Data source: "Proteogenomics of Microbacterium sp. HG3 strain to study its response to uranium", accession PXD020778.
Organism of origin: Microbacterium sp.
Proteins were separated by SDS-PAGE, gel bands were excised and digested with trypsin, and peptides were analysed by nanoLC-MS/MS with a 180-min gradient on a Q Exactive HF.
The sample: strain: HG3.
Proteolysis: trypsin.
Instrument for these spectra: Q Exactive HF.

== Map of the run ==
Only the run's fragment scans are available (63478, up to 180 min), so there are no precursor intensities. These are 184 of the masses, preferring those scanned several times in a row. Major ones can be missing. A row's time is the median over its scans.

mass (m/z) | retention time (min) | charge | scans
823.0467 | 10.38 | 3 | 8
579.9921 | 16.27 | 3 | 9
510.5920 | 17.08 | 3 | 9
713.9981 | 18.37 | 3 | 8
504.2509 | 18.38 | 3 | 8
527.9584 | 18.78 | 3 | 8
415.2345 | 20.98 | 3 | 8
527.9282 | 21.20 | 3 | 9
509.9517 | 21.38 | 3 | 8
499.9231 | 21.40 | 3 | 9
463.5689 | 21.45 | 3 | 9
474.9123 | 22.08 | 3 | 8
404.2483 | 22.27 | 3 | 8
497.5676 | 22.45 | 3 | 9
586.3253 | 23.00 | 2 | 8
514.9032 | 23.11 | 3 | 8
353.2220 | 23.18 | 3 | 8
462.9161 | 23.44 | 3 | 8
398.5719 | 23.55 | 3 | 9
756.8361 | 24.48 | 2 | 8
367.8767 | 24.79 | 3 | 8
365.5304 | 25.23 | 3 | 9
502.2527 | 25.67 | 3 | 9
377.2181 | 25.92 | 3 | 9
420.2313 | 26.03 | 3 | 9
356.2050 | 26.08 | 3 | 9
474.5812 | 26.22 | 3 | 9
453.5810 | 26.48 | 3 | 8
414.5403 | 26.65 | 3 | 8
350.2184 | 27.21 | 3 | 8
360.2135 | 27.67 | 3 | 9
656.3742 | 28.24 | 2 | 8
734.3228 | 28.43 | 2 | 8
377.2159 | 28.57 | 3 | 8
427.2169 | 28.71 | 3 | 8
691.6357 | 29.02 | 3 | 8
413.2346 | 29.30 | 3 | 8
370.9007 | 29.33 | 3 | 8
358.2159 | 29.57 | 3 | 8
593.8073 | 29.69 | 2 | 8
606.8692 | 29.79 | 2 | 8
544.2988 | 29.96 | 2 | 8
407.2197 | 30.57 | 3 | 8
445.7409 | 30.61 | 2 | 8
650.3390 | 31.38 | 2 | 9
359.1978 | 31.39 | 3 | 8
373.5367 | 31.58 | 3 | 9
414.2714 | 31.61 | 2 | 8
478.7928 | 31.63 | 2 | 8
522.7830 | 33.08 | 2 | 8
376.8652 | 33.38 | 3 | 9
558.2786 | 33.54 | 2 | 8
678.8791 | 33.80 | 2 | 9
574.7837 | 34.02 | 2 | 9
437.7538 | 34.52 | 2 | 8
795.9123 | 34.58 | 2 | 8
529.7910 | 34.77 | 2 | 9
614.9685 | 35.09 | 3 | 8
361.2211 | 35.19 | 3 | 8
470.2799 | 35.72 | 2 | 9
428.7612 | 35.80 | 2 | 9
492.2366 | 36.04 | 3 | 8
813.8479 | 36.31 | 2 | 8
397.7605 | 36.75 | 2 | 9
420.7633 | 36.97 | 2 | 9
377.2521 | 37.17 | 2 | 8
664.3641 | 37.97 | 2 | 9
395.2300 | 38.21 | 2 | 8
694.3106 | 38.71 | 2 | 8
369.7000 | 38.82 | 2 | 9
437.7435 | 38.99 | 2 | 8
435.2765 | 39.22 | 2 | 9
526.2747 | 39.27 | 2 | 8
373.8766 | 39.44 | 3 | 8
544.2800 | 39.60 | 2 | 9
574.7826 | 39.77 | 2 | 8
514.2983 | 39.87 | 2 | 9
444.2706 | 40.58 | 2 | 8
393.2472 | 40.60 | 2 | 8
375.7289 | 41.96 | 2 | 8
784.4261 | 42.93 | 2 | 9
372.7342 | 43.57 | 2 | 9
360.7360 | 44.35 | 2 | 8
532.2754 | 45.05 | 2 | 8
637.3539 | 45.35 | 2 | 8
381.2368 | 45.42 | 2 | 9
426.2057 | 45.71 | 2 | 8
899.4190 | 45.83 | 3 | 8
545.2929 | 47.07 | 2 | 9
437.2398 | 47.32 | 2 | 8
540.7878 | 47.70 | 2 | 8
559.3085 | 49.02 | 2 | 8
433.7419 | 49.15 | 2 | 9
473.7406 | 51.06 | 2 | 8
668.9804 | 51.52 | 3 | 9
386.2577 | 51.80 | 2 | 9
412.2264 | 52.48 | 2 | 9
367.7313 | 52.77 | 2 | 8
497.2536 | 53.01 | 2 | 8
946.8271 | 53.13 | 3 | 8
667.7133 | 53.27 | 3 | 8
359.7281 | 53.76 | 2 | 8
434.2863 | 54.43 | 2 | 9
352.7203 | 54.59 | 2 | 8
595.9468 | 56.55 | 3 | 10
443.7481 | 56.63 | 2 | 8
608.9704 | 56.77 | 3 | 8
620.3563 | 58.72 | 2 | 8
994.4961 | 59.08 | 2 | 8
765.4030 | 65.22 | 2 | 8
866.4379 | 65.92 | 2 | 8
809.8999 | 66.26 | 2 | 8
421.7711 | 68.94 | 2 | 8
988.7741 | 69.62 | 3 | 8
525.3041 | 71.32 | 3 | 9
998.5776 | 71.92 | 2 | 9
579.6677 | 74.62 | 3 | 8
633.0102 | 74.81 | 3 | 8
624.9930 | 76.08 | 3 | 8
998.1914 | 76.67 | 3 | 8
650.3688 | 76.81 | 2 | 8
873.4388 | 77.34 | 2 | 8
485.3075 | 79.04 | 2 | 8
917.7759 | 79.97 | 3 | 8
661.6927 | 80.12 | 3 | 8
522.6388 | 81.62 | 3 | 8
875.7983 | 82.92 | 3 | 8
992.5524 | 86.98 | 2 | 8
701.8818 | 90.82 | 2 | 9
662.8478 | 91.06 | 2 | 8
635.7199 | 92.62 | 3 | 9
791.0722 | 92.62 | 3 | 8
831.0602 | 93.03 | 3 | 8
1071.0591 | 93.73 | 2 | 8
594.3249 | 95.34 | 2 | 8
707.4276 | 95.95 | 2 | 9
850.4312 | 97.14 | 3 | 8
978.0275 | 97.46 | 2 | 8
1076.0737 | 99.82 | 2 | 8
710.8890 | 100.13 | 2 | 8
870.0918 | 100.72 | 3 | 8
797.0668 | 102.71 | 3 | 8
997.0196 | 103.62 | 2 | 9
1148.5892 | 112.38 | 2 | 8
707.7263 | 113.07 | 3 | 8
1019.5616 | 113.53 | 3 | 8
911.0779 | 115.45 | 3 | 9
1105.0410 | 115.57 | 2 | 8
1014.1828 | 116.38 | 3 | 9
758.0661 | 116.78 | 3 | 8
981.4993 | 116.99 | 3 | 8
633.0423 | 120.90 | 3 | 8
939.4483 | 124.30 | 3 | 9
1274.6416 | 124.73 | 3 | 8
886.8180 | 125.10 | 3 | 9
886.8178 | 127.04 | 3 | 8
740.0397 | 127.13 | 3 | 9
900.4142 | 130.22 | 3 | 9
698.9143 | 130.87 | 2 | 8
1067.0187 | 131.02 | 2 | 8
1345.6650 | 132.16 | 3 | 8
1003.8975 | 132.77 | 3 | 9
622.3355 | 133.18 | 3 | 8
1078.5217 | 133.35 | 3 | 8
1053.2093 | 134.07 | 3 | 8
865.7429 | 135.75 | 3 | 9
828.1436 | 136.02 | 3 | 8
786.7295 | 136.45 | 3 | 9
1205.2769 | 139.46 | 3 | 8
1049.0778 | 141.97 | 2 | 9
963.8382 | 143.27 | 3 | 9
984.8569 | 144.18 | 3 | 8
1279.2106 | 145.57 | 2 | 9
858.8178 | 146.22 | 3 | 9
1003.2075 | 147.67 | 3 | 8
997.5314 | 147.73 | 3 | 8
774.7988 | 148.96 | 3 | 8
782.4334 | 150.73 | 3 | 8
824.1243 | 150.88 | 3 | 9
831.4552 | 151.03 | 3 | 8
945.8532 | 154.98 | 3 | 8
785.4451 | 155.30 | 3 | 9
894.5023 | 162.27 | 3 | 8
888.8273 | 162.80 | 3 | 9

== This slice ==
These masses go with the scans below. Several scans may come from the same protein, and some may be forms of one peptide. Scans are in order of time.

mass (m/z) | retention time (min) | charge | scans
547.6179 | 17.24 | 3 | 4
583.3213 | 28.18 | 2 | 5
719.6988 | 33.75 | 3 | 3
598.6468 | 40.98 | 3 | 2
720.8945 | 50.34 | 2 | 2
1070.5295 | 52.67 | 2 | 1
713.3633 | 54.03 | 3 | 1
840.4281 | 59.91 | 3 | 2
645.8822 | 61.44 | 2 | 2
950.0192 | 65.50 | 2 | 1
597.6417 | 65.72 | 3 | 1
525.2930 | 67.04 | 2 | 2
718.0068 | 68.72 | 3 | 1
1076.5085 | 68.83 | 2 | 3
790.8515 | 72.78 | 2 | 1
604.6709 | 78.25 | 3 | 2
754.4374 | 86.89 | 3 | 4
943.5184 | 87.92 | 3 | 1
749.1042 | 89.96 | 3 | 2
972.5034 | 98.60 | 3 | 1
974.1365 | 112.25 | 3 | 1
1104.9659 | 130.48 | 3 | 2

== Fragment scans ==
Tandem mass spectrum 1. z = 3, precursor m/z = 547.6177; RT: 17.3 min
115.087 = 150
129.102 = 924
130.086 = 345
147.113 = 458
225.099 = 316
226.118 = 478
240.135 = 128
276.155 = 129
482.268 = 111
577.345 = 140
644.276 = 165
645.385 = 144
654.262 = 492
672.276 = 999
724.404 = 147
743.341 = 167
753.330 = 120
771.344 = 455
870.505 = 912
Ranked matches:
#1 HSFADGGVPQQKLEK (90%)
Ions assigned:
115.087 = 150 <?>
129.102 = 924 <y1-H2O>
130.086 = 345 <y1-NH3>
147.113 = 458 <y1>
225.099 = 316 <b2>
226.118 = 478 <internal PQ>
240.135 = 128 <?>
276.155 = 129 <y2>
482.268 = 111 <?>
577.345 = 140 <?>
644.276 = 165 <a7>
645.385 = 144 <y5>
654.262 = 492 <b7-H2O>
672.276 = 999 <b7>
724.404 = 147 <internal PQQKLE>
743.341 = 167 <?>
753.330 = 120 <b8-H2O>
771.344 = 455 <b8>
870.505 = 912 <y7>

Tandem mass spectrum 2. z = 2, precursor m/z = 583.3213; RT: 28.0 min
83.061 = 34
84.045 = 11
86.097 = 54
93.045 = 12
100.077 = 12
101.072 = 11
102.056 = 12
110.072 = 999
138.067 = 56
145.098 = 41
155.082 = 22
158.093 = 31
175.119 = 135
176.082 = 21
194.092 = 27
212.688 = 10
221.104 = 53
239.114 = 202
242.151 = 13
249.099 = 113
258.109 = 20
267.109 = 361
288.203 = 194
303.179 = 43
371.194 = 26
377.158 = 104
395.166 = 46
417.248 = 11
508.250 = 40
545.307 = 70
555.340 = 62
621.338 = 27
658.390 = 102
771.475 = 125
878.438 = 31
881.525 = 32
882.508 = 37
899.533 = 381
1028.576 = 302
Ranked matches:
#1 HEQLIQEIR (99%)
Ions assigned:
83.061 = 34 <?>
84.045 = 11 <immonium E-H2O>
86.097 = 54 <immonium L/I>
93.045 = 12 <?>
100.077 = 12 <?>
101.072 = 11 <immonium Q>
102.056 = 12 <immonium E>
110.072 = 999 <immonium H>
138.067 = 56 <?>
145.098 = 41 <?>
155.082 = 22 <?>
158.093 = 31 <y1-NH3>
175.119 = 135 <y1>
176.082 = 21 <?>
194.092 = 27 <?>
212.688 = 10 <?>
221.104 = 53 <?>
239.114 = 202 <a2>
242.151 = 13 <internal QL>
249.099 = 113 <b2-H2O>
258.109 = 20 <internal EQ>
267.109 = 361 <b2>
288.203 = 194 <y2>
303.179 = 43 <?>
371.194 = 26 <internal EQL>
377.158 = 104 <b3-H2O>
395.166 = 46 <b3>
417.248 = 11 <y3>
508.250 = 40 <b4>
545.307 = 70 <y4>
555.340 = 62 <?>
621.338 = 27 <b5>
658.390 = 102 <y5>
771.475 = 125 <y6>
878.438 = 31 <b7>
881.525 = 32 <y7-H2O>
882.508 = 37 <y7-NH3>
899.533 = 381 <y7>
1028.576 = 302 <y8>

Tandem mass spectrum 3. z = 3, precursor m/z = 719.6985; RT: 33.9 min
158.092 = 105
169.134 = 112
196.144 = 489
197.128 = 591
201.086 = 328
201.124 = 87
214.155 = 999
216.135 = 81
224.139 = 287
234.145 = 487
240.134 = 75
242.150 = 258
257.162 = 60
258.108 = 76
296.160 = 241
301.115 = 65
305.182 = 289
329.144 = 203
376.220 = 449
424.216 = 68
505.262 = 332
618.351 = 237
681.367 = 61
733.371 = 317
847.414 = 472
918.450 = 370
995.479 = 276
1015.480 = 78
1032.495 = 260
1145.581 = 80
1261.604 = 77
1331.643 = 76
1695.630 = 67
Ranked matches:
#1 QIAEQKQADLNANDIEAASK (99%)
Ions assigned:
158.092 = 105 <?>
169.134 = 112 <?>
196.144 = 489 <?>
197.128 = 591 <?>
201.086 = 328 <internal AE>
201.124 = 87 <?>
214.155 = 999 <a2>
216.135 = 81 <y2-H2O>
224.139 = 287 <b2-H2O>
234.145 = 487 <y2>
240.134 = 75 <?>
242.150 = 258 <b2>
257.162 = 60 <internal QK>
258.108 = 76 <internal EQ>
296.160 = 241 <b3-NH3>
301.115 = 65 <internal AND>
305.182 = 289 <y3>
329.144 = 203 <internal AEQ>
376.220 = 449 <y4>
424.216 = 68 <y8++>
505.262 = 332 <y5>
618.351 = 237 <y6>
681.367 = 61 <?>
733.371 = 317 <y7>
847.414 = 472 <y8>
918.450 = 370 <y9>
995.479 = 276 <b9-NH3>
1015.480 = 78 <y10-NH3>
1032.495 = 260 <y10>
1145.581 = 80 <y11>
1261.604 = 77 <?>
1331.643 = 76 <y13>
1695.630 = 67 <?>

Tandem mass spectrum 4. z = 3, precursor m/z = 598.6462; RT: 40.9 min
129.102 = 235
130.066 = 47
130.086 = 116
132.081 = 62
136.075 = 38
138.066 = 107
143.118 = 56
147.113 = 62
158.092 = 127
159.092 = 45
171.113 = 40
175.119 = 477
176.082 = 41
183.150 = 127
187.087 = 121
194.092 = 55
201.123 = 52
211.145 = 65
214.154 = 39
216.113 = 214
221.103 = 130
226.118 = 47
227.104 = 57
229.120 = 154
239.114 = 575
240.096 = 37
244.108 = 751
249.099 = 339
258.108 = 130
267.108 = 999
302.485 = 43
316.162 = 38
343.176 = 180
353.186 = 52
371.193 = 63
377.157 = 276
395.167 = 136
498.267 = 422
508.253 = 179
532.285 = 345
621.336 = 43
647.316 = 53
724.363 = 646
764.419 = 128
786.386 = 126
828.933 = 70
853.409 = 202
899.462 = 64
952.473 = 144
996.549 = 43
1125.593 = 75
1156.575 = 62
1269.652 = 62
Compared with scan 2, this peptide measures about 628.29 Da heavier. The peaks in common include scan 2's b2, b3, b4, b5 and y1.
Ranked matches:
#1 HEQLIQEIRDAGAGTR (99%)
Ions assigned:
129.102 = 235 <?>
130.066 = 47 <?>
130.086 = 116 <?>
132.081 = 62 <?>
136.075 = 38 <?>
138.066 = 107 <?>
143.118 = 56 <?>
147.113 = 62 <?>
158.092 = 127 <y1-NH3>
159.092 = 45 <?>
171.113 = 40 <?>
175.119 = 477 <y1>
176.082 = 41 <?>
183.150 = 127 <?>
187.087 = 121 <?>
194.092 = 55 <?>
201.123 = 52 <?>
211.145 = 65 <?>
214.154 = 39 <?>
216.113 = 214 <?>
221.103 = 130 <?>
226.118 = 47 <?>
227.104 = 57 <?>
229.120 = 154 <?>
239.114 = 575 <a2>
240.096 = 37 <internal EQ-H2O>
244.108 = 751 <?>
249.099 = 339 <b2-H2O>
258.108 = 130 <internal EQ>
267.108 = 999 <b2>
302.485 = 43 <?>
316.162 = 38 <y3-NH3>
343.176 = 180 <internal RDA>
353.186 = 52 <?>
371.193 = 63 <internal EQL>
377.157 = 276 <b3-H2O>
395.167 = 136 <b3>
498.267 = 422 <?>
508.253 = 179 <b4>
532.285 = 345 <y6>
621.336 = 43 <b5>
647.316 = 53 <y7>
724.363 = 646 <?>
764.419 = 128 <y14++>
786.386 = 126 <y8-NH3>
828.933 = 70 <y15++>
853.409 = 202 <?>
899.462 = 64 <y9-NH3>
952.473 = 144 <?>
996.549 = 43 <?>
1125.593 = 75 <?>
1156.575 = 62 <y11-NH3>
1269.652 = 62 <y12-NH3>

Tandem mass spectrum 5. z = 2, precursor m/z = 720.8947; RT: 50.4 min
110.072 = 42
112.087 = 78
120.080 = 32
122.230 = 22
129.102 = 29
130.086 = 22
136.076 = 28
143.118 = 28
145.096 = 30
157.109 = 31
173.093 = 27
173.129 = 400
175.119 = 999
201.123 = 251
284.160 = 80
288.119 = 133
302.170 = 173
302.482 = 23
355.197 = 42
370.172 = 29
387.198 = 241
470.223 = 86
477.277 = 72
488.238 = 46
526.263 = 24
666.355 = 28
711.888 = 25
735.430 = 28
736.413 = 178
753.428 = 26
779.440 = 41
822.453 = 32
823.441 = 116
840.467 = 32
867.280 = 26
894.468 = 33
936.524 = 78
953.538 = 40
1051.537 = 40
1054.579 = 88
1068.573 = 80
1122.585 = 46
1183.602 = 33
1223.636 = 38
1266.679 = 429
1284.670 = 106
Ranked matches:
#1 SLTADLSPLRPDR (99%)
Ions assigned:
110.072 = 42 <?>
112.087 = 78 <immonium R-NH3>
120.080 = 32 <?>
122.230 = 22 <?>
129.102 = 29 <?>
130.086 = 22 <?>
136.076 = 28 <?>
143.118 = 28 <?>
145.096 = 30 <internal TA-CO>
157.109 = 31 <y1-H2O>
173.093 = 27 <internal TA>
173.129 = 400 <a2>
175.119 = 999 <y1>
201.123 = 251 <b2>
284.160 = 80 <b3-H2O>
288.119 = 133 <internal TAD>
302.170 = 173 <b3>
302.482 = 23 <?>
355.197 = 42 <b4-H2O>
370.172 = 29 <y3-NH3>
387.198 = 241 <y3>
470.223 = 86 <b5-H2O>
477.277 = 72 <y8++>
488.238 = 46 <b5>
526.263 = 24 <?>
666.355 = 28 <?>
711.888 = 25 <precursor-H2O++>
735.430 = 28 <y6-H2O>
736.413 = 178 <y6-NH3>
753.428 = 26 <y6>
779.440 = 41 <?>
822.453 = 32 <y7-H2O>
823.441 = 116 <y7-NH3>
840.467 = 32 <y7>
867.280 = 26 <?>
894.468 = 33 <?>
936.524 = 78 <y8-NH3>
953.538 = 40 <y8>
1051.537 = 40 <y9-NH3>
1054.579 = 88 <b10>
1068.573 = 80 <y9>
1122.585 = 46 <y10-NH3>
1183.602 = 33 <?>
1223.636 = 38 <y11-NH3>
1266.679 = 429 <b12>
1284.670 = 106 <?>

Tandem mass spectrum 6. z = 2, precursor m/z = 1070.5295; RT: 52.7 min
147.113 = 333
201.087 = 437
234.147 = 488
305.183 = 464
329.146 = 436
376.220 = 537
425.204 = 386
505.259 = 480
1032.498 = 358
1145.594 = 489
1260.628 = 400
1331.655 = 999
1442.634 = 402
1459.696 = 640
Against scan 3, this peptide measures about 17.03 Da lighter. The peaks in common include that scan's y2, y3, y4, y5, y10, y11 and y13.
Ranked matches:
#1 [Gln->pyro-Glu]-QIAEQKQADLNANDIEAASK (99%)
Ions assigned:
147.113 = 333 <y1>
201.087 = 437 <internal AE>
234.147 = 488 <y2>
305.183 = 464 <y3>
329.146 = 436 <internal AEQ>
376.220 = 537 <y4>
425.204 = 386 <b4>
505.259 = 480 <y5>
1032.498 = 358 <y10>
1145.594 = 489 <y11>
1260.628 = 400 <y12>
1331.655 = 999 <y13>
1442.634 = 402 <?>
1459.696 = 640 <y14>

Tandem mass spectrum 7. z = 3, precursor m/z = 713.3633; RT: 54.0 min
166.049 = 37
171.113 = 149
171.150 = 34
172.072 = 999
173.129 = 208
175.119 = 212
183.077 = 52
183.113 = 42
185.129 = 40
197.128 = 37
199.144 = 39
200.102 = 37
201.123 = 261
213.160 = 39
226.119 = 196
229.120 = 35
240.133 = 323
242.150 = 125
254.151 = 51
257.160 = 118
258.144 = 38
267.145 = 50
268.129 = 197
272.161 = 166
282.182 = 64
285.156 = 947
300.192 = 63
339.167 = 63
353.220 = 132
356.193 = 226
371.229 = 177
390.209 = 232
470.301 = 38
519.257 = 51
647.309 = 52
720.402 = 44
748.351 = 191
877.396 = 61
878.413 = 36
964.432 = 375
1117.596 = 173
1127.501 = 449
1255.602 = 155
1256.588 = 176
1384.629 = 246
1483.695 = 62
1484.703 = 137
Ranked matches:
#1 NGIAVTVVEKYSETQESGAR (99%)
Ions assigned:
166.049 = 37 <?>
171.113 = 149 <internal GI>
171.150 = 34 <internal VV-CO>
172.072 = 999 <b2>
173.129 = 208 <internal VT-CO>
175.119 = 212 <y1>
183.077 = 52 <?>
183.113 = 42 <internal VT-H2O>
185.129 = 40 <internal IA>
197.128 = 37 <?>
199.144 = 39 <internal VV>
200.102 = 37 <?>
201.123 = 261 <internal VT>
213.160 = 39 <?>
226.119 = 196 <?>
229.120 = 35 <internal VE>
240.133 = 323 <internal EK-H2O>
242.150 = 125 <internal GIA>
254.151 = 51 <internal AVT-H2O>
257.160 = 118 <a3>
258.144 = 38 <internal EK>
267.145 = 50 <b3-H2O>
268.129 = 197 <b3-NH3>
272.161 = 166 <internal AVT>
282.182 = 64 <internal VTV-H2O>
285.156 = 947 <b3>
300.192 = 63 <internal VTV>
339.167 = 63 <b4-NH3>
353.220 = 132 <?>
356.193 = 226 <b4>
371.229 = 177 <internal AVTV>
390.209 = 232 <y4>
470.301 = 38 <?>
519.257 = 51 <y5>
647.309 = 52 <y6>
720.402 = 44 <?>
748.351 = 191 <y7>
877.396 = 61 <y8>
878.413 = 36 <?>
964.432 = 375 <y9>
1117.596 = 173 <?>
1127.501 = 449 <y10>
1255.602 = 155 <y11>
1256.588 = 176 <?>
1384.629 = 246 <y12>
1483.695 = 62 <y13>
1484.703 = 137 <?>

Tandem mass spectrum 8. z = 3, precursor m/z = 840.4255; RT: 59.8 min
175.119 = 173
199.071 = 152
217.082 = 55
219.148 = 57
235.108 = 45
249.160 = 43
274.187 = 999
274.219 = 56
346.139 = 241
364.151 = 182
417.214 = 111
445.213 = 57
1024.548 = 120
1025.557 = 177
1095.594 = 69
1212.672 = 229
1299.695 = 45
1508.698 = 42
Ranked matches:
#1 ESFVYIGDTAHSPYGPKPIADVR (90%)
Ions assigned:
175.119 = 173 <y1>
199.071 = 152 <b2-H2O>
217.082 = 55 <b2>
219.148 = 57 <?>
235.108 = 45 <internal SF>
249.160 = 43 <?>
274.187 = 999 <y2>
274.219 = 56 <?>
346.139 = 241 <b3-H2O>
364.151 = 182 <b3>
417.214 = 111 <?>
445.213 = 57 <b4-H2O>
1024.548 = 120 <?>
1025.557 = 177 <?>
1095.594 = 69 <?>
1212.672 = 229 <y11>
1299.695 = 45 <y12>
1508.698 = 42 <?>

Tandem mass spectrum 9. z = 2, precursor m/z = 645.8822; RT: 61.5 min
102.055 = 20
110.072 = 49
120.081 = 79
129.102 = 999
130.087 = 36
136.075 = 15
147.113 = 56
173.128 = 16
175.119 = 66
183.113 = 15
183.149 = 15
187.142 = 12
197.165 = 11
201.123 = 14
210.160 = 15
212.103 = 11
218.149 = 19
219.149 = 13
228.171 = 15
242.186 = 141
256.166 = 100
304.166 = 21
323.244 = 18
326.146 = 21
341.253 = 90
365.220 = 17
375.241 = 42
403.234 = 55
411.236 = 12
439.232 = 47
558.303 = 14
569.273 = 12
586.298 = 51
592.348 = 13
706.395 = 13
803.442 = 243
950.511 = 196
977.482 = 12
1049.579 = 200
Ranked matches:
#1 IKVFPNNLFAK (99%)
Ions assigned:
102.055 = 20 <?>
110.072 = 49 <?>
120.081 = 79 <immonium F>
129.102 = 999 <y1-H2O>
130.087 = 36 <y1-NH3>
136.075 = 15 <?>
147.113 = 56 <y1>
173.128 = 16 <?>
175.119 = 66 <?>
183.113 = 15 <?>
183.149 = 15 <?>
187.142 = 12 <?>
197.165 = 11 <?>
201.123 = 14 <y2-NH3>
210.160 = 15 <?>
212.103 = 11 <internal PN>
218.149 = 19 <y2>
219.149 = 13 <?>
228.171 = 15 <internal KV>
242.186 = 141 <b2>
256.166 = 100 <?>
304.166 = 21 <?>
323.244 = 18 <b3-H2O>
326.146 = 21 <internal PNN>
341.253 = 90 <b3>
365.220 = 17 <y3>
375.241 = 42 <internal KVF>
403.234 = 55 <?>
411.236 = 12 <?>
439.232 = 47 <internal PNNL>
558.303 = 14 <?>
569.273 = 12 <?>
586.298 = 51 <internal PNNLF>
592.348 = 13 <y5>
706.395 = 13 <y6>
803.442 = 243 <y7>
950.511 = 196 <y8>
977.482 = 12 <?>
1049.579 = 200 <y9>

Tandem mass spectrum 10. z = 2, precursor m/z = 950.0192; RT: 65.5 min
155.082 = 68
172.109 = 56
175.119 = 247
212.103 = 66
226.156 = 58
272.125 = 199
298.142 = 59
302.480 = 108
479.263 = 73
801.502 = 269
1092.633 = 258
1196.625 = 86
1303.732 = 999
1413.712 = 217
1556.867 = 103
Ranked matches:
#1 GVDAPGVPNPGHPFVLVAR (90%)
Ions assigned:
155.082 = 68 <internal PG>
172.109 = 56 <?>
175.119 = 247 <y1>
212.103 = 66 <internal PN>
226.156 = 58 <?>
272.125 = 199 <b3>
298.142 = 59 <?>
302.480 = 108 <?>
479.263 = 73 <?>
801.502 = 269 <y7>
1092.633 = 258 <y10>
1196.625 = 86 <?>
1303.732 = 999 <y12>
1413.712 = 217 <?>
1556.867 = 103 <y15>

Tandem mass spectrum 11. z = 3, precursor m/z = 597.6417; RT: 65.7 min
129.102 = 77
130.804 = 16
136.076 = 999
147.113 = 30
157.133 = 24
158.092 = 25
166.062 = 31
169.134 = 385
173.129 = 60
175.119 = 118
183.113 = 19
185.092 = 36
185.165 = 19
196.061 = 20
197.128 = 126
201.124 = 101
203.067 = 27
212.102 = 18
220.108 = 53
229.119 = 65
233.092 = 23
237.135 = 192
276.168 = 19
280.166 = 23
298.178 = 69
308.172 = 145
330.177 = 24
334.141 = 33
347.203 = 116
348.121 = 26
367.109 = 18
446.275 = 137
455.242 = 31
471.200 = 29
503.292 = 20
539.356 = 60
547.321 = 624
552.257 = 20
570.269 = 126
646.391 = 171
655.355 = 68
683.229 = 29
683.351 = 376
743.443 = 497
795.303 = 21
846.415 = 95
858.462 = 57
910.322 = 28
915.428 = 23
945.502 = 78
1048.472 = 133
Ranked matches:
#1 VHAFDLYSDPVTVATR (99%)
Ions assigned:
129.102 = 77 <?>
130.804 = 16 <?>
136.076 = 999 <immonium Y>
147.113 = 30 <?>
157.133 = 24 <?>
158.092 = 25 <y1-NH3>
166.062 = 31 <?>
169.134 = 385 <internal PV-CO>
173.129 = 60 <internal VT-CO>
175.119 = 118 <y1>
183.113 = 19 <internal VT-H2O>
185.092 = 36 <?>
185.165 = 19 <?>
196.061 = 20 <?>
197.128 = 126 <internal PV>
201.124 = 101 <internal VT>
203.067 = 27 <internal SD>
212.102 = 18 <?>
220.108 = 53 <?>
229.119 = 65 <internal DL>
233.092 = 23 <?>
237.135 = 192 <b2>
276.168 = 19 <y2>
280.166 = 23 <internal PVT-H2O>
298.178 = 69 <internal PVT>
308.172 = 145 <b3>
330.177 = 24 <y3-NH3>
334.141 = 33 <internal AFD>
347.203 = 116 <y3>
348.121 = 26 <?>
367.109 = 18 <?>
446.275 = 137 <y4>
455.242 = 31 <b4>
471.200 = 29 <internal HAFD>
503.292 = 20 <?>
539.356 = 60 <?>
547.321 = 624 <y5>
552.257 = 20 <b5-H2O>
570.269 = 126 <b5>
646.391 = 171 <y6>
655.355 = 68 <a6>
683.229 = 29 <?>
683.351 = 376 <b6>
743.443 = 497 <y7>
795.303 = 21 <?>
846.415 = 95 <b7>
858.462 = 57 <y8>
910.322 = 28 <?>
915.428 = 23 <b8-H2O>
945.502 = 78 <y9>
1048.472 = 133 <b9>

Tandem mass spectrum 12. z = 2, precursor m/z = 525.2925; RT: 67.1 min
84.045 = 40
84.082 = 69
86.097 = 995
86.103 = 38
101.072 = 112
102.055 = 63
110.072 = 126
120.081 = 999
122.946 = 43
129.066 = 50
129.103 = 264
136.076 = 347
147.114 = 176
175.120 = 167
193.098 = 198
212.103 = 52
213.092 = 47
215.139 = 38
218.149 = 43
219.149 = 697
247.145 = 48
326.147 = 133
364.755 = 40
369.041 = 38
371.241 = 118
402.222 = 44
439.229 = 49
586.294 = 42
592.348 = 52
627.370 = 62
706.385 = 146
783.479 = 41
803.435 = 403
Against scan 9, this peptide measures about 241.18 Da lighter. Recurring here: that scan's y1, y2, y5, y6 and y7.
Ranked matches:
#1 VFPNNLFAK (99%)
Ions assigned:
84.045 = 40 <?>
84.082 = 69 <immonium K-NH3>
86.097 = 995 <immonium L/I>
86.103 = 38 <?>
101.072 = 112 <?>
102.055 = 63 <?>
110.072 = 126 <?>
120.081 = 999 <immonium F>
122.946 = 43 <?>
129.066 = 50 <?>
129.103 = 264 <y1-H2O>
136.076 = 347 <?>
147.114 = 176 <y1>
175.120 = 167 <?>
193.098 = 198 <?>
212.103 = 52 <internal PN>
213.092 = 47 <?>
215.139 = 38 <?>
218.149 = 43 <y2>
219.149 = 697 <a2>
247.145 = 48 <b2>
326.147 = 133 <internal PNN>
364.755 = 40 <?>
369.041 = 38 <?>
371.241 = 118 <?>
402.222 = 44 <y7++>
439.229 = 49 <internal PNNL>
586.294 = 42 <internal PNNLF>
592.348 = 52 <y5>
627.370 = 62 <?>
706.385 = 146 <y6>
783.479 = 41 <?>
803.435 = 403 <y7>

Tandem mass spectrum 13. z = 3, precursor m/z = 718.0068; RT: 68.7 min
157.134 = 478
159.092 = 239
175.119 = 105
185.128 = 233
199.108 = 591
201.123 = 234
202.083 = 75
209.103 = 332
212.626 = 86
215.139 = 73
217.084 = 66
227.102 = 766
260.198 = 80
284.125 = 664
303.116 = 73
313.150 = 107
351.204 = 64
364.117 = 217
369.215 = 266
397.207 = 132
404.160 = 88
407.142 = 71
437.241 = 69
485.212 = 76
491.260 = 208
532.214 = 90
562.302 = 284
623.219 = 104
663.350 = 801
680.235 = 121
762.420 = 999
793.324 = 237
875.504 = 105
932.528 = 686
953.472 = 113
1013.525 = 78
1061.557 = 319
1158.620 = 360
Ranked matches:
#1 TDM[Oxidation]C[Carbamidomethyl]VGIGGSPEGIVTAC[Carbamidomethyl]AIK (99%)
Ions assigned:
157.134 = 478 <internal AI-CO>
159.092 = 239 <?>
175.119 = 105 <?>
185.128 = 233 <internal AI>
199.108 = 591 <internal PE-CO>
201.123 = 234 <internal VT>
202.083 = 75 <internal GGS>
209.103 = 332 <?>
212.626 = 86 <?>
215.139 = 73 <?>
217.084 = 66 <b2>
227.102 = 766 <internal PE>
260.198 = 80 <y2>
284.125 = 664 <internal PEG>
303.116 = 73 <?>
313.150 = 107 <?>
351.204 = 64 <?>
364.117 = 217 <b3>
369.215 = 266 <?>
397.207 = 132 <internal PEGI>
404.160 = 88 <internal TAC[Carbamidomethyl]A>
407.142 = 71 <internal M[Oxidation]C[Carbamidomethyl]V>
437.241 = 69 <?>
485.212 = 76 <?>
491.260 = 208 <y4>
532.214 = 90 <?>
562.302 = 284 <y5>
623.219 = 104 <b5>
663.350 = 801 <y6>
680.235 = 121 <b6>
762.420 = 999 <y7>
793.324 = 237 <b7>
875.504 = 105 <y8>
932.528 = 686 <y9>
953.472 = 113 <?>
1013.525 = 78 <?>
1061.557 = 319 <y10>
1158.620 = 360 <y11>

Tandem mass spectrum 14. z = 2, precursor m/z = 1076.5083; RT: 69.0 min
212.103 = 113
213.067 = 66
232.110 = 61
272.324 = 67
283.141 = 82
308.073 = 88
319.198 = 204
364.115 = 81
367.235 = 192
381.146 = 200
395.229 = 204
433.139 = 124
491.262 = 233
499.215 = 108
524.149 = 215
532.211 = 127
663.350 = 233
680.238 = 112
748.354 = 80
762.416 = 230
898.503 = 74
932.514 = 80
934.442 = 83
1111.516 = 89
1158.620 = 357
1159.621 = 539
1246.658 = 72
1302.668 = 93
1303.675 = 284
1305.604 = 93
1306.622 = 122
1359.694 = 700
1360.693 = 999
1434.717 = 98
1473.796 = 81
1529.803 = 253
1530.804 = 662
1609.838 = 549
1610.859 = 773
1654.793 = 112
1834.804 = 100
The same neutral mass as scan 13, in a different charge state and at about the same time. Shared peaks include that scan's b3, b6, y4, y6, y7, y9 and y11.
Ranked matches:
#1 TDM[Oxidation]C[Carbamidomethyl]VGIGGSPEGIVTAC[Carbamidomethyl]AIK (99%)
Ions assigned:
212.103 = 113 <?>
213.067 = 66 <?>
232.110 = 61 <?>
272.324 = 67 <?>
283.141 = 82 <?>
308.073 = 88 <?>
319.198 = 204 <?>
364.115 = 81 <b3>
367.235 = 192 <?>
381.146 = 200 <?>
395.229 = 204 <?>
433.139 = 124 <?>
491.262 = 233 <y4>
499.215 = 108 <?>
524.149 = 215 <b4>
532.211 = 127 <?>
663.350 = 233 <y6>
680.238 = 112 <b6>
748.354 = 80 <?>
762.416 = 230 <y7>
898.503 = 74 <?>
932.514 = 80 <y9>
934.442 = 83 <?>
1111.516 = 89 <?>
1158.620 = 357 <y11>
1159.621 = 539 <?>
1246.658 = 72 <?>
1302.668 = 93 <y13>
1303.675 = 284 <?>
1305.604 = 93 <?>
1306.622 = 122 <?>
1359.694 = 700 <y14>
1360.693 = 999 <y14 isotope>
1434.717 = 98 <?>
1473.796 = 81 <?>
1529.803 = 253 <y16>
1530.804 = 662 <?>
1609.838 = 549 <?>
1610.859 = 773 <y17-H2O>
1654.793 = 112 <?>
1834.804 = 100 <?>

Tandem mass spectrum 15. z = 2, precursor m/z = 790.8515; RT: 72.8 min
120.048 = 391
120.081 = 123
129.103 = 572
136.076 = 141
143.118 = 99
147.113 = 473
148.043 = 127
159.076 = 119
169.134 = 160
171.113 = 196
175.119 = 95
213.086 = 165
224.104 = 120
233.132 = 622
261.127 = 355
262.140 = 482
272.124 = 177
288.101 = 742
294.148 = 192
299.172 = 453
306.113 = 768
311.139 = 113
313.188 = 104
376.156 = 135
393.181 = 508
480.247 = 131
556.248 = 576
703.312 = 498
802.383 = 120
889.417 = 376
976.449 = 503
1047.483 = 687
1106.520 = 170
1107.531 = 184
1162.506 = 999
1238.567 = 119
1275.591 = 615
Ranked matches:
#1 GTM[Oxidation]LDASSVFYMDK (99%)
Ions assigned:
120.048 = 391 <?>
120.081 = 123 <immonium F>
129.103 = 572 <y1-H2O>
136.076 = 141 <immonium Y>
143.118 = 99 <?>
147.113 = 473 <y1>
148.043 = 127 <?>
159.076 = 119 <b2>
169.134 = 160 <?>
171.113 = 196 <?>
175.119 = 95 <?>
213.086 = 165 <?>
224.104 = 120 <?>
233.132 = 622 <internal M[Oxidation]L-CO>
261.127 = 355 <internal M[Oxidation]L>
262.140 = 482 <y2>
272.124 = 177 <?>
288.101 = 742 <b3-H2O>
294.148 = 192 <?>
299.172 = 453 <?>
306.113 = 768 <b3>
311.139 = 113 <internal FY>
313.188 = 104 <?>
376.156 = 135 <y3-NH3>
393.181 = 508 <y3>
480.247 = 131 <?>
556.248 = 576 <y4>
703.312 = 498 <y5>
802.383 = 120 <y6>
889.417 = 376 <y7>
976.449 = 503 <y8>
1047.483 = 687 <y9>
1106.520 = 170 <?>
1107.531 = 184 <?>
1162.506 = 999 <y10>
1238.567 = 119 <?>
1275.591 = 615 <y11>

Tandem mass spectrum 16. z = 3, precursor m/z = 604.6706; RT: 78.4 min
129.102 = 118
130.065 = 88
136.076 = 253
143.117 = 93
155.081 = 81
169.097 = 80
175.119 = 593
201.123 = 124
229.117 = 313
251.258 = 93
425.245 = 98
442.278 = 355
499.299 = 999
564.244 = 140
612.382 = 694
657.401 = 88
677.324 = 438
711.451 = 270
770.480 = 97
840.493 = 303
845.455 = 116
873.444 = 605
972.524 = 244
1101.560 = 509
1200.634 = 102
Ranked matches:
#1 ERYDIPVVEVIGPAVR (99%)
Ions assigned:
129.102 = 118 <?>
130.065 = 88 <?>
136.076 = 253 <immonium Y>
143.117 = 93 <?>
155.081 = 81 <internal GP>
169.097 = 80 <internal PA>
175.119 = 593 <y1>
201.123 = 124 <internal DI-CO>
229.117 = 313 <internal DI>
251.258 = 93 <?>
425.245 = 98 <?>
442.278 = 355 <y4>
499.299 = 999 <y5>
564.244 = 140 <b4>
612.382 = 694 <y6>
657.401 = 88 <?>
677.324 = 438 <b5>
711.451 = 270 <y7>
770.480 = 97 <?>
840.493 = 303 <y8>
845.455 = 116 <a7>
873.444 = 605 <b7>
972.524 = 244 <b8>
1101.560 = 509 <b9>
1200.634 = 102 <b10>

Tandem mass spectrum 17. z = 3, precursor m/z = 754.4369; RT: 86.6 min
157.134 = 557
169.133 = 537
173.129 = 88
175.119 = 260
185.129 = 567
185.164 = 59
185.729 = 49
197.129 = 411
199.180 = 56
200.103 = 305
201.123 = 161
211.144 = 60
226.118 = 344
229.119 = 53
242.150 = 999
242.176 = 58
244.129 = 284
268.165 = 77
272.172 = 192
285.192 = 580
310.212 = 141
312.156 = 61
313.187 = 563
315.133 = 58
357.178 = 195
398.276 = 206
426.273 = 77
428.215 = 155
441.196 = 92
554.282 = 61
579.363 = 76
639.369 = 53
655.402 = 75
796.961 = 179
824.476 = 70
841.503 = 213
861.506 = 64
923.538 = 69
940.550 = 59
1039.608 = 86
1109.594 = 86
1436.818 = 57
Ranked matches:
#1 LAGALDKPVDEIVVSVLNRPR (99%)
Ions assigned:
157.134 = 557 <a2>
169.133 = 537 <internal PV-CO>
173.129 = 88 <?>
175.119 = 260 <y1>
185.129 = 567 <b2>
185.164 = 59 <?>
185.729 = 49 <?>
197.129 = 411 <internal PV>
199.180 = 56 <?>
200.103 = 305 <internal AGA>
201.123 = 161 <internal LD-CO>
211.144 = 60 <?>
226.118 = 344 <?>
229.119 = 53 <internal LD>
242.150 = 999 <b3>
242.176 = 58 <?>
244.129 = 284 <internal DK>
268.165 = 77 <?>
272.172 = 192 <y2>
285.192 = 580 <a4>
310.212 = 141 <?>
312.156 = 61 <internal PVD>
313.187 = 563 <b4>
315.133 = 58 <?>
357.178 = 195 <internal GALD>
398.276 = 206 <a5>
426.273 = 77 <b5>
428.215 = 155 <?>
441.196 = 92 <internal PVDE>
554.282 = 61 <internal PVDEI>
579.363 = 76 <?>
639.369 = 53 <?>
655.402 = 75 <y5>
796.961 = 179 <y14++>
824.476 = 70 <y7-NH3>
841.503 = 213 <y7>
861.506 = 64 <?>
923.538 = 69 <y8-NH3>
940.550 = 59 <?>
1039.608 = 86 <?>
1109.594 = 86 <b11>
1436.818 = 57 <?>

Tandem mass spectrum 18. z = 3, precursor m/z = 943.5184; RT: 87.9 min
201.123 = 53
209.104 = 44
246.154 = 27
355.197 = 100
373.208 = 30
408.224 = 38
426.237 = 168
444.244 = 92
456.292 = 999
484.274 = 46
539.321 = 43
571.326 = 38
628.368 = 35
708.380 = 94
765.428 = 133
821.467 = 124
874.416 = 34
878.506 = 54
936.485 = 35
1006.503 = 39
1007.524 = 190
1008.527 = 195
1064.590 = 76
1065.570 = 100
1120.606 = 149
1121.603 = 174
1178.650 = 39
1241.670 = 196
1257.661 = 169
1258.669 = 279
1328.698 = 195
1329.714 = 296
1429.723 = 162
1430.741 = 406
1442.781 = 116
Ranked matches: not identified
Some peaks fit a peptide that may have been co-isolated: SLATAIAHLADIHDPLAR (2+), giving 201.123: b2 | 246.154: y2 | 373.208: b4 | 444.244: b5 | 456.292: y4 | 628.368: b7 | 708.380: y6 | 765.428: b8 | 821.467: y7 | 878.506: b9 | 936.485: y8 | 1007.524: y9 | 1120.606: y10 | 1328.698: y12

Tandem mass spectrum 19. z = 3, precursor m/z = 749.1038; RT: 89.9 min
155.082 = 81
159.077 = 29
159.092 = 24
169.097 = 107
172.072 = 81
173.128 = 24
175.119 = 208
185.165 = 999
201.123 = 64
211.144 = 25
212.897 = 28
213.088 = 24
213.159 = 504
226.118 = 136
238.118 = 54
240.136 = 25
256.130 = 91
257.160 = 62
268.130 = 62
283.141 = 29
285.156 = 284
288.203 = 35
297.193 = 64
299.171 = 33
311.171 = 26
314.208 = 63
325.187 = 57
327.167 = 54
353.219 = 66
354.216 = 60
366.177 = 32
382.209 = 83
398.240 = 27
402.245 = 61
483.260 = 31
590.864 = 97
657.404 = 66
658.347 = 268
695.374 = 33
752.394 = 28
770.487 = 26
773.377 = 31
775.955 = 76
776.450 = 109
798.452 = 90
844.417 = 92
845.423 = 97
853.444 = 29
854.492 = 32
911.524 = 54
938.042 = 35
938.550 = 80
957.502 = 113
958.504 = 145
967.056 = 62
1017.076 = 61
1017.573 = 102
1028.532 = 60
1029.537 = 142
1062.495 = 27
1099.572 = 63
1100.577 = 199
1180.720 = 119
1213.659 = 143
Ranked matches:
#1 LVTGPAGVGVVDIRLPIGENIR (90%)
Ions assigned:
155.082 = 81 <internal GP>
159.077 = 29 <internal TG>
159.092 = 24 <?>
169.097 = 107 <internal PA>
172.072 = 81 <?>
173.128 = 24 <internal VT-CO>
175.119 = 208 <y1>
185.165 = 999 <a2>
201.123 = 64 <internal VT>
211.144 = 25 <internal LP>
212.897 = 28 <?>
213.088 = 24 <?>
213.159 = 504 <b2>
226.118 = 136 <internal GPA>
238.118 = 54 <internal TGP-H2O>
240.136 = 25 <?>
256.130 = 91 <internal TGP>
257.160 = 62 <?>
268.130 = 62 <?>
283.141 = 29 <internal GPAG>
285.156 = 284 <internal AGVG>
288.203 = 35 <y2>
297.193 = 64 <?>
299.171 = 33 <?>
311.171 = 26 <?>
314.208 = 63 <b3>
325.187 = 57 <internal PAGV>
327.167 = 54 <internal TGPA>
353.219 = 66 <b4-H2O>
354.216 = 60 <?>
366.177 = 32 <?>
382.209 = 83 <internal PAGVG>
398.240 = 27 <?>
402.245 = 61 <y3>
483.260 = 31 <?>
590.864 = 97 <y10++>
657.404 = 66 <?>
658.347 = 268 <?>
695.374 = 33 <?>
752.394 = 28 <?>
770.487 = 26 <?>
773.377 = 31 <?>
775.955 = 76 <y14++>
776.450 = 109 <y14++ isotope>
798.452 = 90 <y7>
844.417 = 92 <?>
845.423 = 97 <?>
853.444 = 29 <?>
854.492 = 32 <?>
911.524 = 54 <y8>
938.042 = 35 <y18++>
938.550 = 80 <?>
957.502 = 113 <?>
958.504 = 145 <?>
967.056 = 62 <?>
1017.076 = 61 <y20++>
1017.573 = 102 <y20++ isotope>
1028.532 = 60 <?>
1029.537 = 142 <?>
1062.495 = 27 <?>
1099.572 = 63 <?>
1100.577 = 199 <?>
1180.720 = 119 <y10>
1213.659 = 143 <?>

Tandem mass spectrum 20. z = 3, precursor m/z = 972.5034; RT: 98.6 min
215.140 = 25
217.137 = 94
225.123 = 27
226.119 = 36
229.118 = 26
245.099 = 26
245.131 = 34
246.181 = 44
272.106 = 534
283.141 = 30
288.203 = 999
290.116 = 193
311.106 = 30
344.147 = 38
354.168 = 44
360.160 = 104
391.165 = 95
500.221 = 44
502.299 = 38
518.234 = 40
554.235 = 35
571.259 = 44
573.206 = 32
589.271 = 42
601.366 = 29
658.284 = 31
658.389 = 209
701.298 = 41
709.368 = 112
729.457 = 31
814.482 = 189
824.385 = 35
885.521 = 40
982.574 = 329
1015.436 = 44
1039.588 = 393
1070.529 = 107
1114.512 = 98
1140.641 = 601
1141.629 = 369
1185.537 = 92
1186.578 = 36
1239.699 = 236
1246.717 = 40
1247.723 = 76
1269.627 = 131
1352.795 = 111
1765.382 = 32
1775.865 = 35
Ranked matches:
#1 GTMLDASTVFYMDKLVTGPAGVGVVDIR as its M+3 isotope (85%)
#2 GTMLDASSVFYM[Oxidation]DKLVTGPAGVGVVDIR as its M+1 isotope (15%)
Ions assigned (top candidate):
215.140 = 25 <?>
217.137 = 94 <internal ML-CO>
225.123 = 27 <?>
226.119 = 36 <internal GPA>
229.118 = 26 <internal LD>
245.099 = 26 <?>
245.131 = 34 <internal ML>
246.181 = 44 <?>
272.106 = 534 <b3-H2O>
283.141 = 30 <internal GPAG>
288.203 = 999 <y2>
290.116 = 193 <b3>
311.106 = 30 <?>
344.147 = 38 <?>
354.168 = 44 <?>
360.160 = 104 <internal MLD>
391.165 = 95 <?>
500.221 = 44 <b5-H2O>
502.299 = 38 <y4>
518.234 = 40 <b5>
554.235 = 35 <?>
571.259 = 44 <b6-H2O>
573.206 = 32 <?>
589.271 = 42 <b6>
601.366 = 29 <y5>
658.284 = 31 <b7-H2O>
658.389 = 209 <y6>
701.298 = 41 <?>
709.368 = 112 <?>
729.457 = 31 <?>
814.482 = 189 <y8>
824.385 = 35 <?>
885.521 = 40 <y9>
982.574 = 329 <y10>
1015.436 = 44 <?>
1039.588 = 393 <y11>
1070.529 = 107 <?>
1114.512 = 98 <?>
1140.641 = 601 <y12>
1141.629 = 369 <?>
1185.537 = 92 <?>
1186.578 = 36 <?>
1239.699 = 236 <y13>
1246.717 = 40 <?>
1247.723 = 76 <?>
1269.627 = 131 <?>
1352.795 = 111 <y14>
1765.382 = 32 <?>
1775.865 = 35 <?>

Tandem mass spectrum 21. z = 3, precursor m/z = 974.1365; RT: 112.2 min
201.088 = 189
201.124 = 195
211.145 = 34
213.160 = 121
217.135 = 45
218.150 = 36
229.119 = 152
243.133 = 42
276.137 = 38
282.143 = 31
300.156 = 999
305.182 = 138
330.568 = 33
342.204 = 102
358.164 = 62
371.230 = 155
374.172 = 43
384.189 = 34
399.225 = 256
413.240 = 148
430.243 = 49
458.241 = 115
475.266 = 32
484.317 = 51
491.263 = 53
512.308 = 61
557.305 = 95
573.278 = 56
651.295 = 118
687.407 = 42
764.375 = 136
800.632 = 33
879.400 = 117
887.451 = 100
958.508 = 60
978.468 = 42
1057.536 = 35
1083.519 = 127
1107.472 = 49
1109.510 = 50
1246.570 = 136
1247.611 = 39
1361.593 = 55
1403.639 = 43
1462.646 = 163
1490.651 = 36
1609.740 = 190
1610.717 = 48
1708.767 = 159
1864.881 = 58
Ranked matches:
#1 VAEVLENPGFGVVFTDHMVDIC[Carbamidomethyl]WSAK (98%)
Ions assigned:
201.088 = 189 <internal AE>
201.124 = 195 <y2-NH3>
211.145 = 34 <?>
213.160 = 121 <internal VL>
217.135 = 45 <?>
218.150 = 36 <y2>
229.119 = 152 <internal EV>
243.133 = 42 <internal LE>
276.137 = 38 <?>
282.143 = 31 <b3-H2O>
300.156 = 999 <b3>
305.182 = 138 <y3>
330.568 = 33 <?>
342.204 = 102 <internal EVL>
358.164 = 62 <?>
371.230 = 155 <a4>
374.172 = 43 <y6-NH3++>
384.189 = 34 <?>
399.225 = 256 <b4>
413.240 = 148 <internal AEVL>
430.243 = 49 <?>
458.241 = 115 <internal PGFGV>
475.266 = 32 <?>
484.317 = 51 <?>
491.263 = 53 <y4>
512.308 = 61 <b5>
557.305 = 95 <internal PGFGVV>
573.278 = 56 <?>
651.295 = 118 <y5>
687.407 = 42 <?>
764.375 = 136 <y6>
800.632 = 33 <?>
879.400 = 117 <y7>
887.451 = 100 <?>
958.508 = 60 <?>
978.468 = 42 <y8>
1057.536 = 35 <?>
1083.519 = 127 <y19++>
1107.472 = 49 <?>
1109.510 = 50 <y9>
1246.570 = 136 <y10>
1247.611 = 39 <?>
1361.593 = 55 <y11>
1403.639 = 43 <?>
1462.646 = 163 <y12>
1490.651 = 36 <?>
1609.740 = 190 <y13>
1610.717 = 48 <?>
1708.767 = 159 <y14>
1864.881 = 58 <y16>

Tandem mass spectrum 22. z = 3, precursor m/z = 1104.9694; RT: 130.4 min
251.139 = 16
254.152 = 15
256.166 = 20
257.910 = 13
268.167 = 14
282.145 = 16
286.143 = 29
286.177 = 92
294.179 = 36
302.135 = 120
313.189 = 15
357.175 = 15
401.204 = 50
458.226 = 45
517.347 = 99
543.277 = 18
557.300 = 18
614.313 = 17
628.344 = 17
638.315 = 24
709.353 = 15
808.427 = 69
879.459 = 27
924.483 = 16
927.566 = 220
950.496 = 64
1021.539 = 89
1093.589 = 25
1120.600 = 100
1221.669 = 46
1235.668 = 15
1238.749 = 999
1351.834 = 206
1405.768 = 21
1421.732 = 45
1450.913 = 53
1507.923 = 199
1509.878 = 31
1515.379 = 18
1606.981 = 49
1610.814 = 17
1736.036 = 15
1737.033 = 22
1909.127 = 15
Ranked matches:
#1 ALTPPSQIDAVAAAVTAEVGVIPTLPVVDTLKR (90%)
Ions assigned:
251.139 = 16 <?>
254.152 = 15 <?>
256.166 = 20 <internal VGV>
257.910 = 13 <?>
268.167 = 14 <b3-H2O>
282.145 = 16 <internal PPS>
286.143 = 29 <internal DAV>
286.177 = 92 <b3>
294.179 = 36 <?>
302.135 = 120 <internal TAE>
313.189 = 15 <internal AVAA>
357.175 = 15 <internal QID>
401.204 = 50 <internal VTAE>
458.226 = 45 <?>
517.347 = 99 <y4>
543.277 = 18 <?>
557.300 = 18 <?>
614.313 = 17 <?>
628.344 = 17 <?>
638.315 = 24 <internal PPSQID>
709.353 = 15 <?>
808.427 = 69 <?>
879.459 = 27 <?>
924.483 = 16 <?>
927.566 = 220 <y8>
950.496 = 64 <?>
1021.539 = 89 <?>
1093.589 = 25 <b11>
1120.600 = 100 <?>
1221.669 = 46 <?>
1235.668 = 15 <b13>
1238.749 = 999 <y11>
1351.834 = 206 <y12>
1405.768 = 21 <b15>
1421.732 = 45 <?>
1450.913 = 53 <y13>
1507.923 = 199 <y14>
1509.878 = 31 <?>
1515.379 = 18 <?>
1606.981 = 49 <y15>
1610.814 = 17 <?>
1736.036 = 15 <y16>
1737.033 = 22 <y16 isotope>
1909.127 = 15 <?>

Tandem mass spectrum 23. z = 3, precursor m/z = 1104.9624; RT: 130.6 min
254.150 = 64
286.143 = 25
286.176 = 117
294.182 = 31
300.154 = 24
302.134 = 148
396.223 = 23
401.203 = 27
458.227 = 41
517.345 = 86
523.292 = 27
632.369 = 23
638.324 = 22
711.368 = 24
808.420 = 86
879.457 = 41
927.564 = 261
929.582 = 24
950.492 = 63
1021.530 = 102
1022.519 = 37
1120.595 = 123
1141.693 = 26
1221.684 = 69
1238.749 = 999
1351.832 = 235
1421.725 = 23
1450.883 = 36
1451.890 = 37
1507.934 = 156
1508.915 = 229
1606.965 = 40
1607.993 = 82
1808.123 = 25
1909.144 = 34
The same precursor as scan 22 and at about the same time. Recurring here: scan 22's b3, y4, y8, y11, y12, y13 and y14.
Ranked matches:
#1 ALTPPSQIDAVAAAVTAEVGVIPTLPVVDTLKR (90%)
Ions assigned:
254.150 = 64 <?>
286.143 = 25 <?>
286.176 = 117 <b3>
294.182 = 31 <?>
300.154 = 24 <internal IDA>
302.134 = 148 <internal TAE>
396.223 = 23 <?>
401.203 = 27 <internal VTAE>
458.227 = 41 <?>
517.345 = 86 <y4>
523.292 = 27 <?>
632.369 = 23 <y5>
638.324 = 22 <?>
711.368 = 24 <?>
808.420 = 86 <?>
879.457 = 41 <?>
927.564 = 261 <y8>
929.582 = 24 <?>
950.492 = 63 <?>
1021.530 = 102 <?>
1022.519 = 37 <?>
1120.595 = 123 <?>
1141.693 = 26 <y10>
1221.684 = 69 <?>
1238.749 = 999 <y11>
1351.832 = 235 <y12>
1421.725 = 23 <?>
1450.883 = 36 <y13>
1451.890 = 37 <y13 isotope>
1507.934 = 156 <y14>
1508.915 = 229 <?>
1606.965 = 40 <?>
1607.993 = 82 <?>
1808.123 = 25 <?>
1909.144 = 34 <?>

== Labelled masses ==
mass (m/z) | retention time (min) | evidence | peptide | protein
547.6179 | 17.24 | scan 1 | HSFADGGVPQQKLEK | -
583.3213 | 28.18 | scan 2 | HEQLIQEIR | glpX
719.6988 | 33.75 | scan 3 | QIAEQKQADLNANDIEAASK | -
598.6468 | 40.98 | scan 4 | HEQLIQEIRDAGAGTR | glpX
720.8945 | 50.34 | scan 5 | SLTADLSPLRPDR | glpX
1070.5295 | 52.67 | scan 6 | [Gln->pyro-Glu]-QIAEQKQADLNANDIEAASK | -
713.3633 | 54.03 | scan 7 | NGIAVTVVEKYSETQESGAR | -
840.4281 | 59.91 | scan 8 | ESFVYIGDTAHSPYGPKPIADVR | murI
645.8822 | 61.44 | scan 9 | IKVFPNNLFAK | LemA family protein (A0A4Y4B5M3)
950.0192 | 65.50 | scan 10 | GVDAPGVPNPGHPFVLVAR | -
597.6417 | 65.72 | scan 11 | VHAFDLYSDPVTVATR | -
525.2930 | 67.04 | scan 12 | VFPNNLFAK | LemA family protein (A0A4Y4B5M3)
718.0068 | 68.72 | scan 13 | TDM[Oxidation]C[Carbamidomethyl]VGIGGSPEGIVTAC[Carbamidomethyl]AIK | a variant or close relative of glpX
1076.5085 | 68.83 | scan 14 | TDM[Oxidation]C[Carbamidomethyl]VGIGGSPEGIVTAC[Carbamidomethyl]AIK | a variant or close relative of glpX
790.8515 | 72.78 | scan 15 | GTM[Oxidation]LDASSVFYMDK | a variant or close relative of glpX
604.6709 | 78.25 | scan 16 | ERYDIPVVEVIGPAVR | murI
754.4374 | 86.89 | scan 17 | LAGALDKPVDEIVVSVLNRPR | glpX
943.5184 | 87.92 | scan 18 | unassigned | -
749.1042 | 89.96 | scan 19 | LVTGPAGVGVVDIRLPIGENIR | glpX
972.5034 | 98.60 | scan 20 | GTMLDASTVFYMDKLVTGPAGVGVVDIR as its M+3 isotope | glpX
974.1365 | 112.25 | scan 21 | VAEVLENPGFGVVFTDHMVDIC[Carbamidomethyl]WSAK | -
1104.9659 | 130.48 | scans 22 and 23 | ALTPPSQIDAVAAAVTAEVGVIPTLPVVDTLKR | -

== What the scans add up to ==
- Scans 2, 4, 5, 13, 14, 15, 17, 19 and 20: 8 peptides of Class II fructose-bisphosphatase (glpX, A0ACD4B3B9, Microbacterium maritypicum) or of its close relatives.
- Scans 8 and 16: 2 peptides of Glutamate racemase (murI, A0ACD4BA24, Microbacterium maritypicum). These scans cover residues 29-51 and 86-101 of its 276 residues.
- Scans 9 and 12: 2 peptides of LemA family protein (F6W70_05135, A0A4Y4B5M3, Microbacterium maritypicum). These scans cover residues 152-162 of its 188 residues.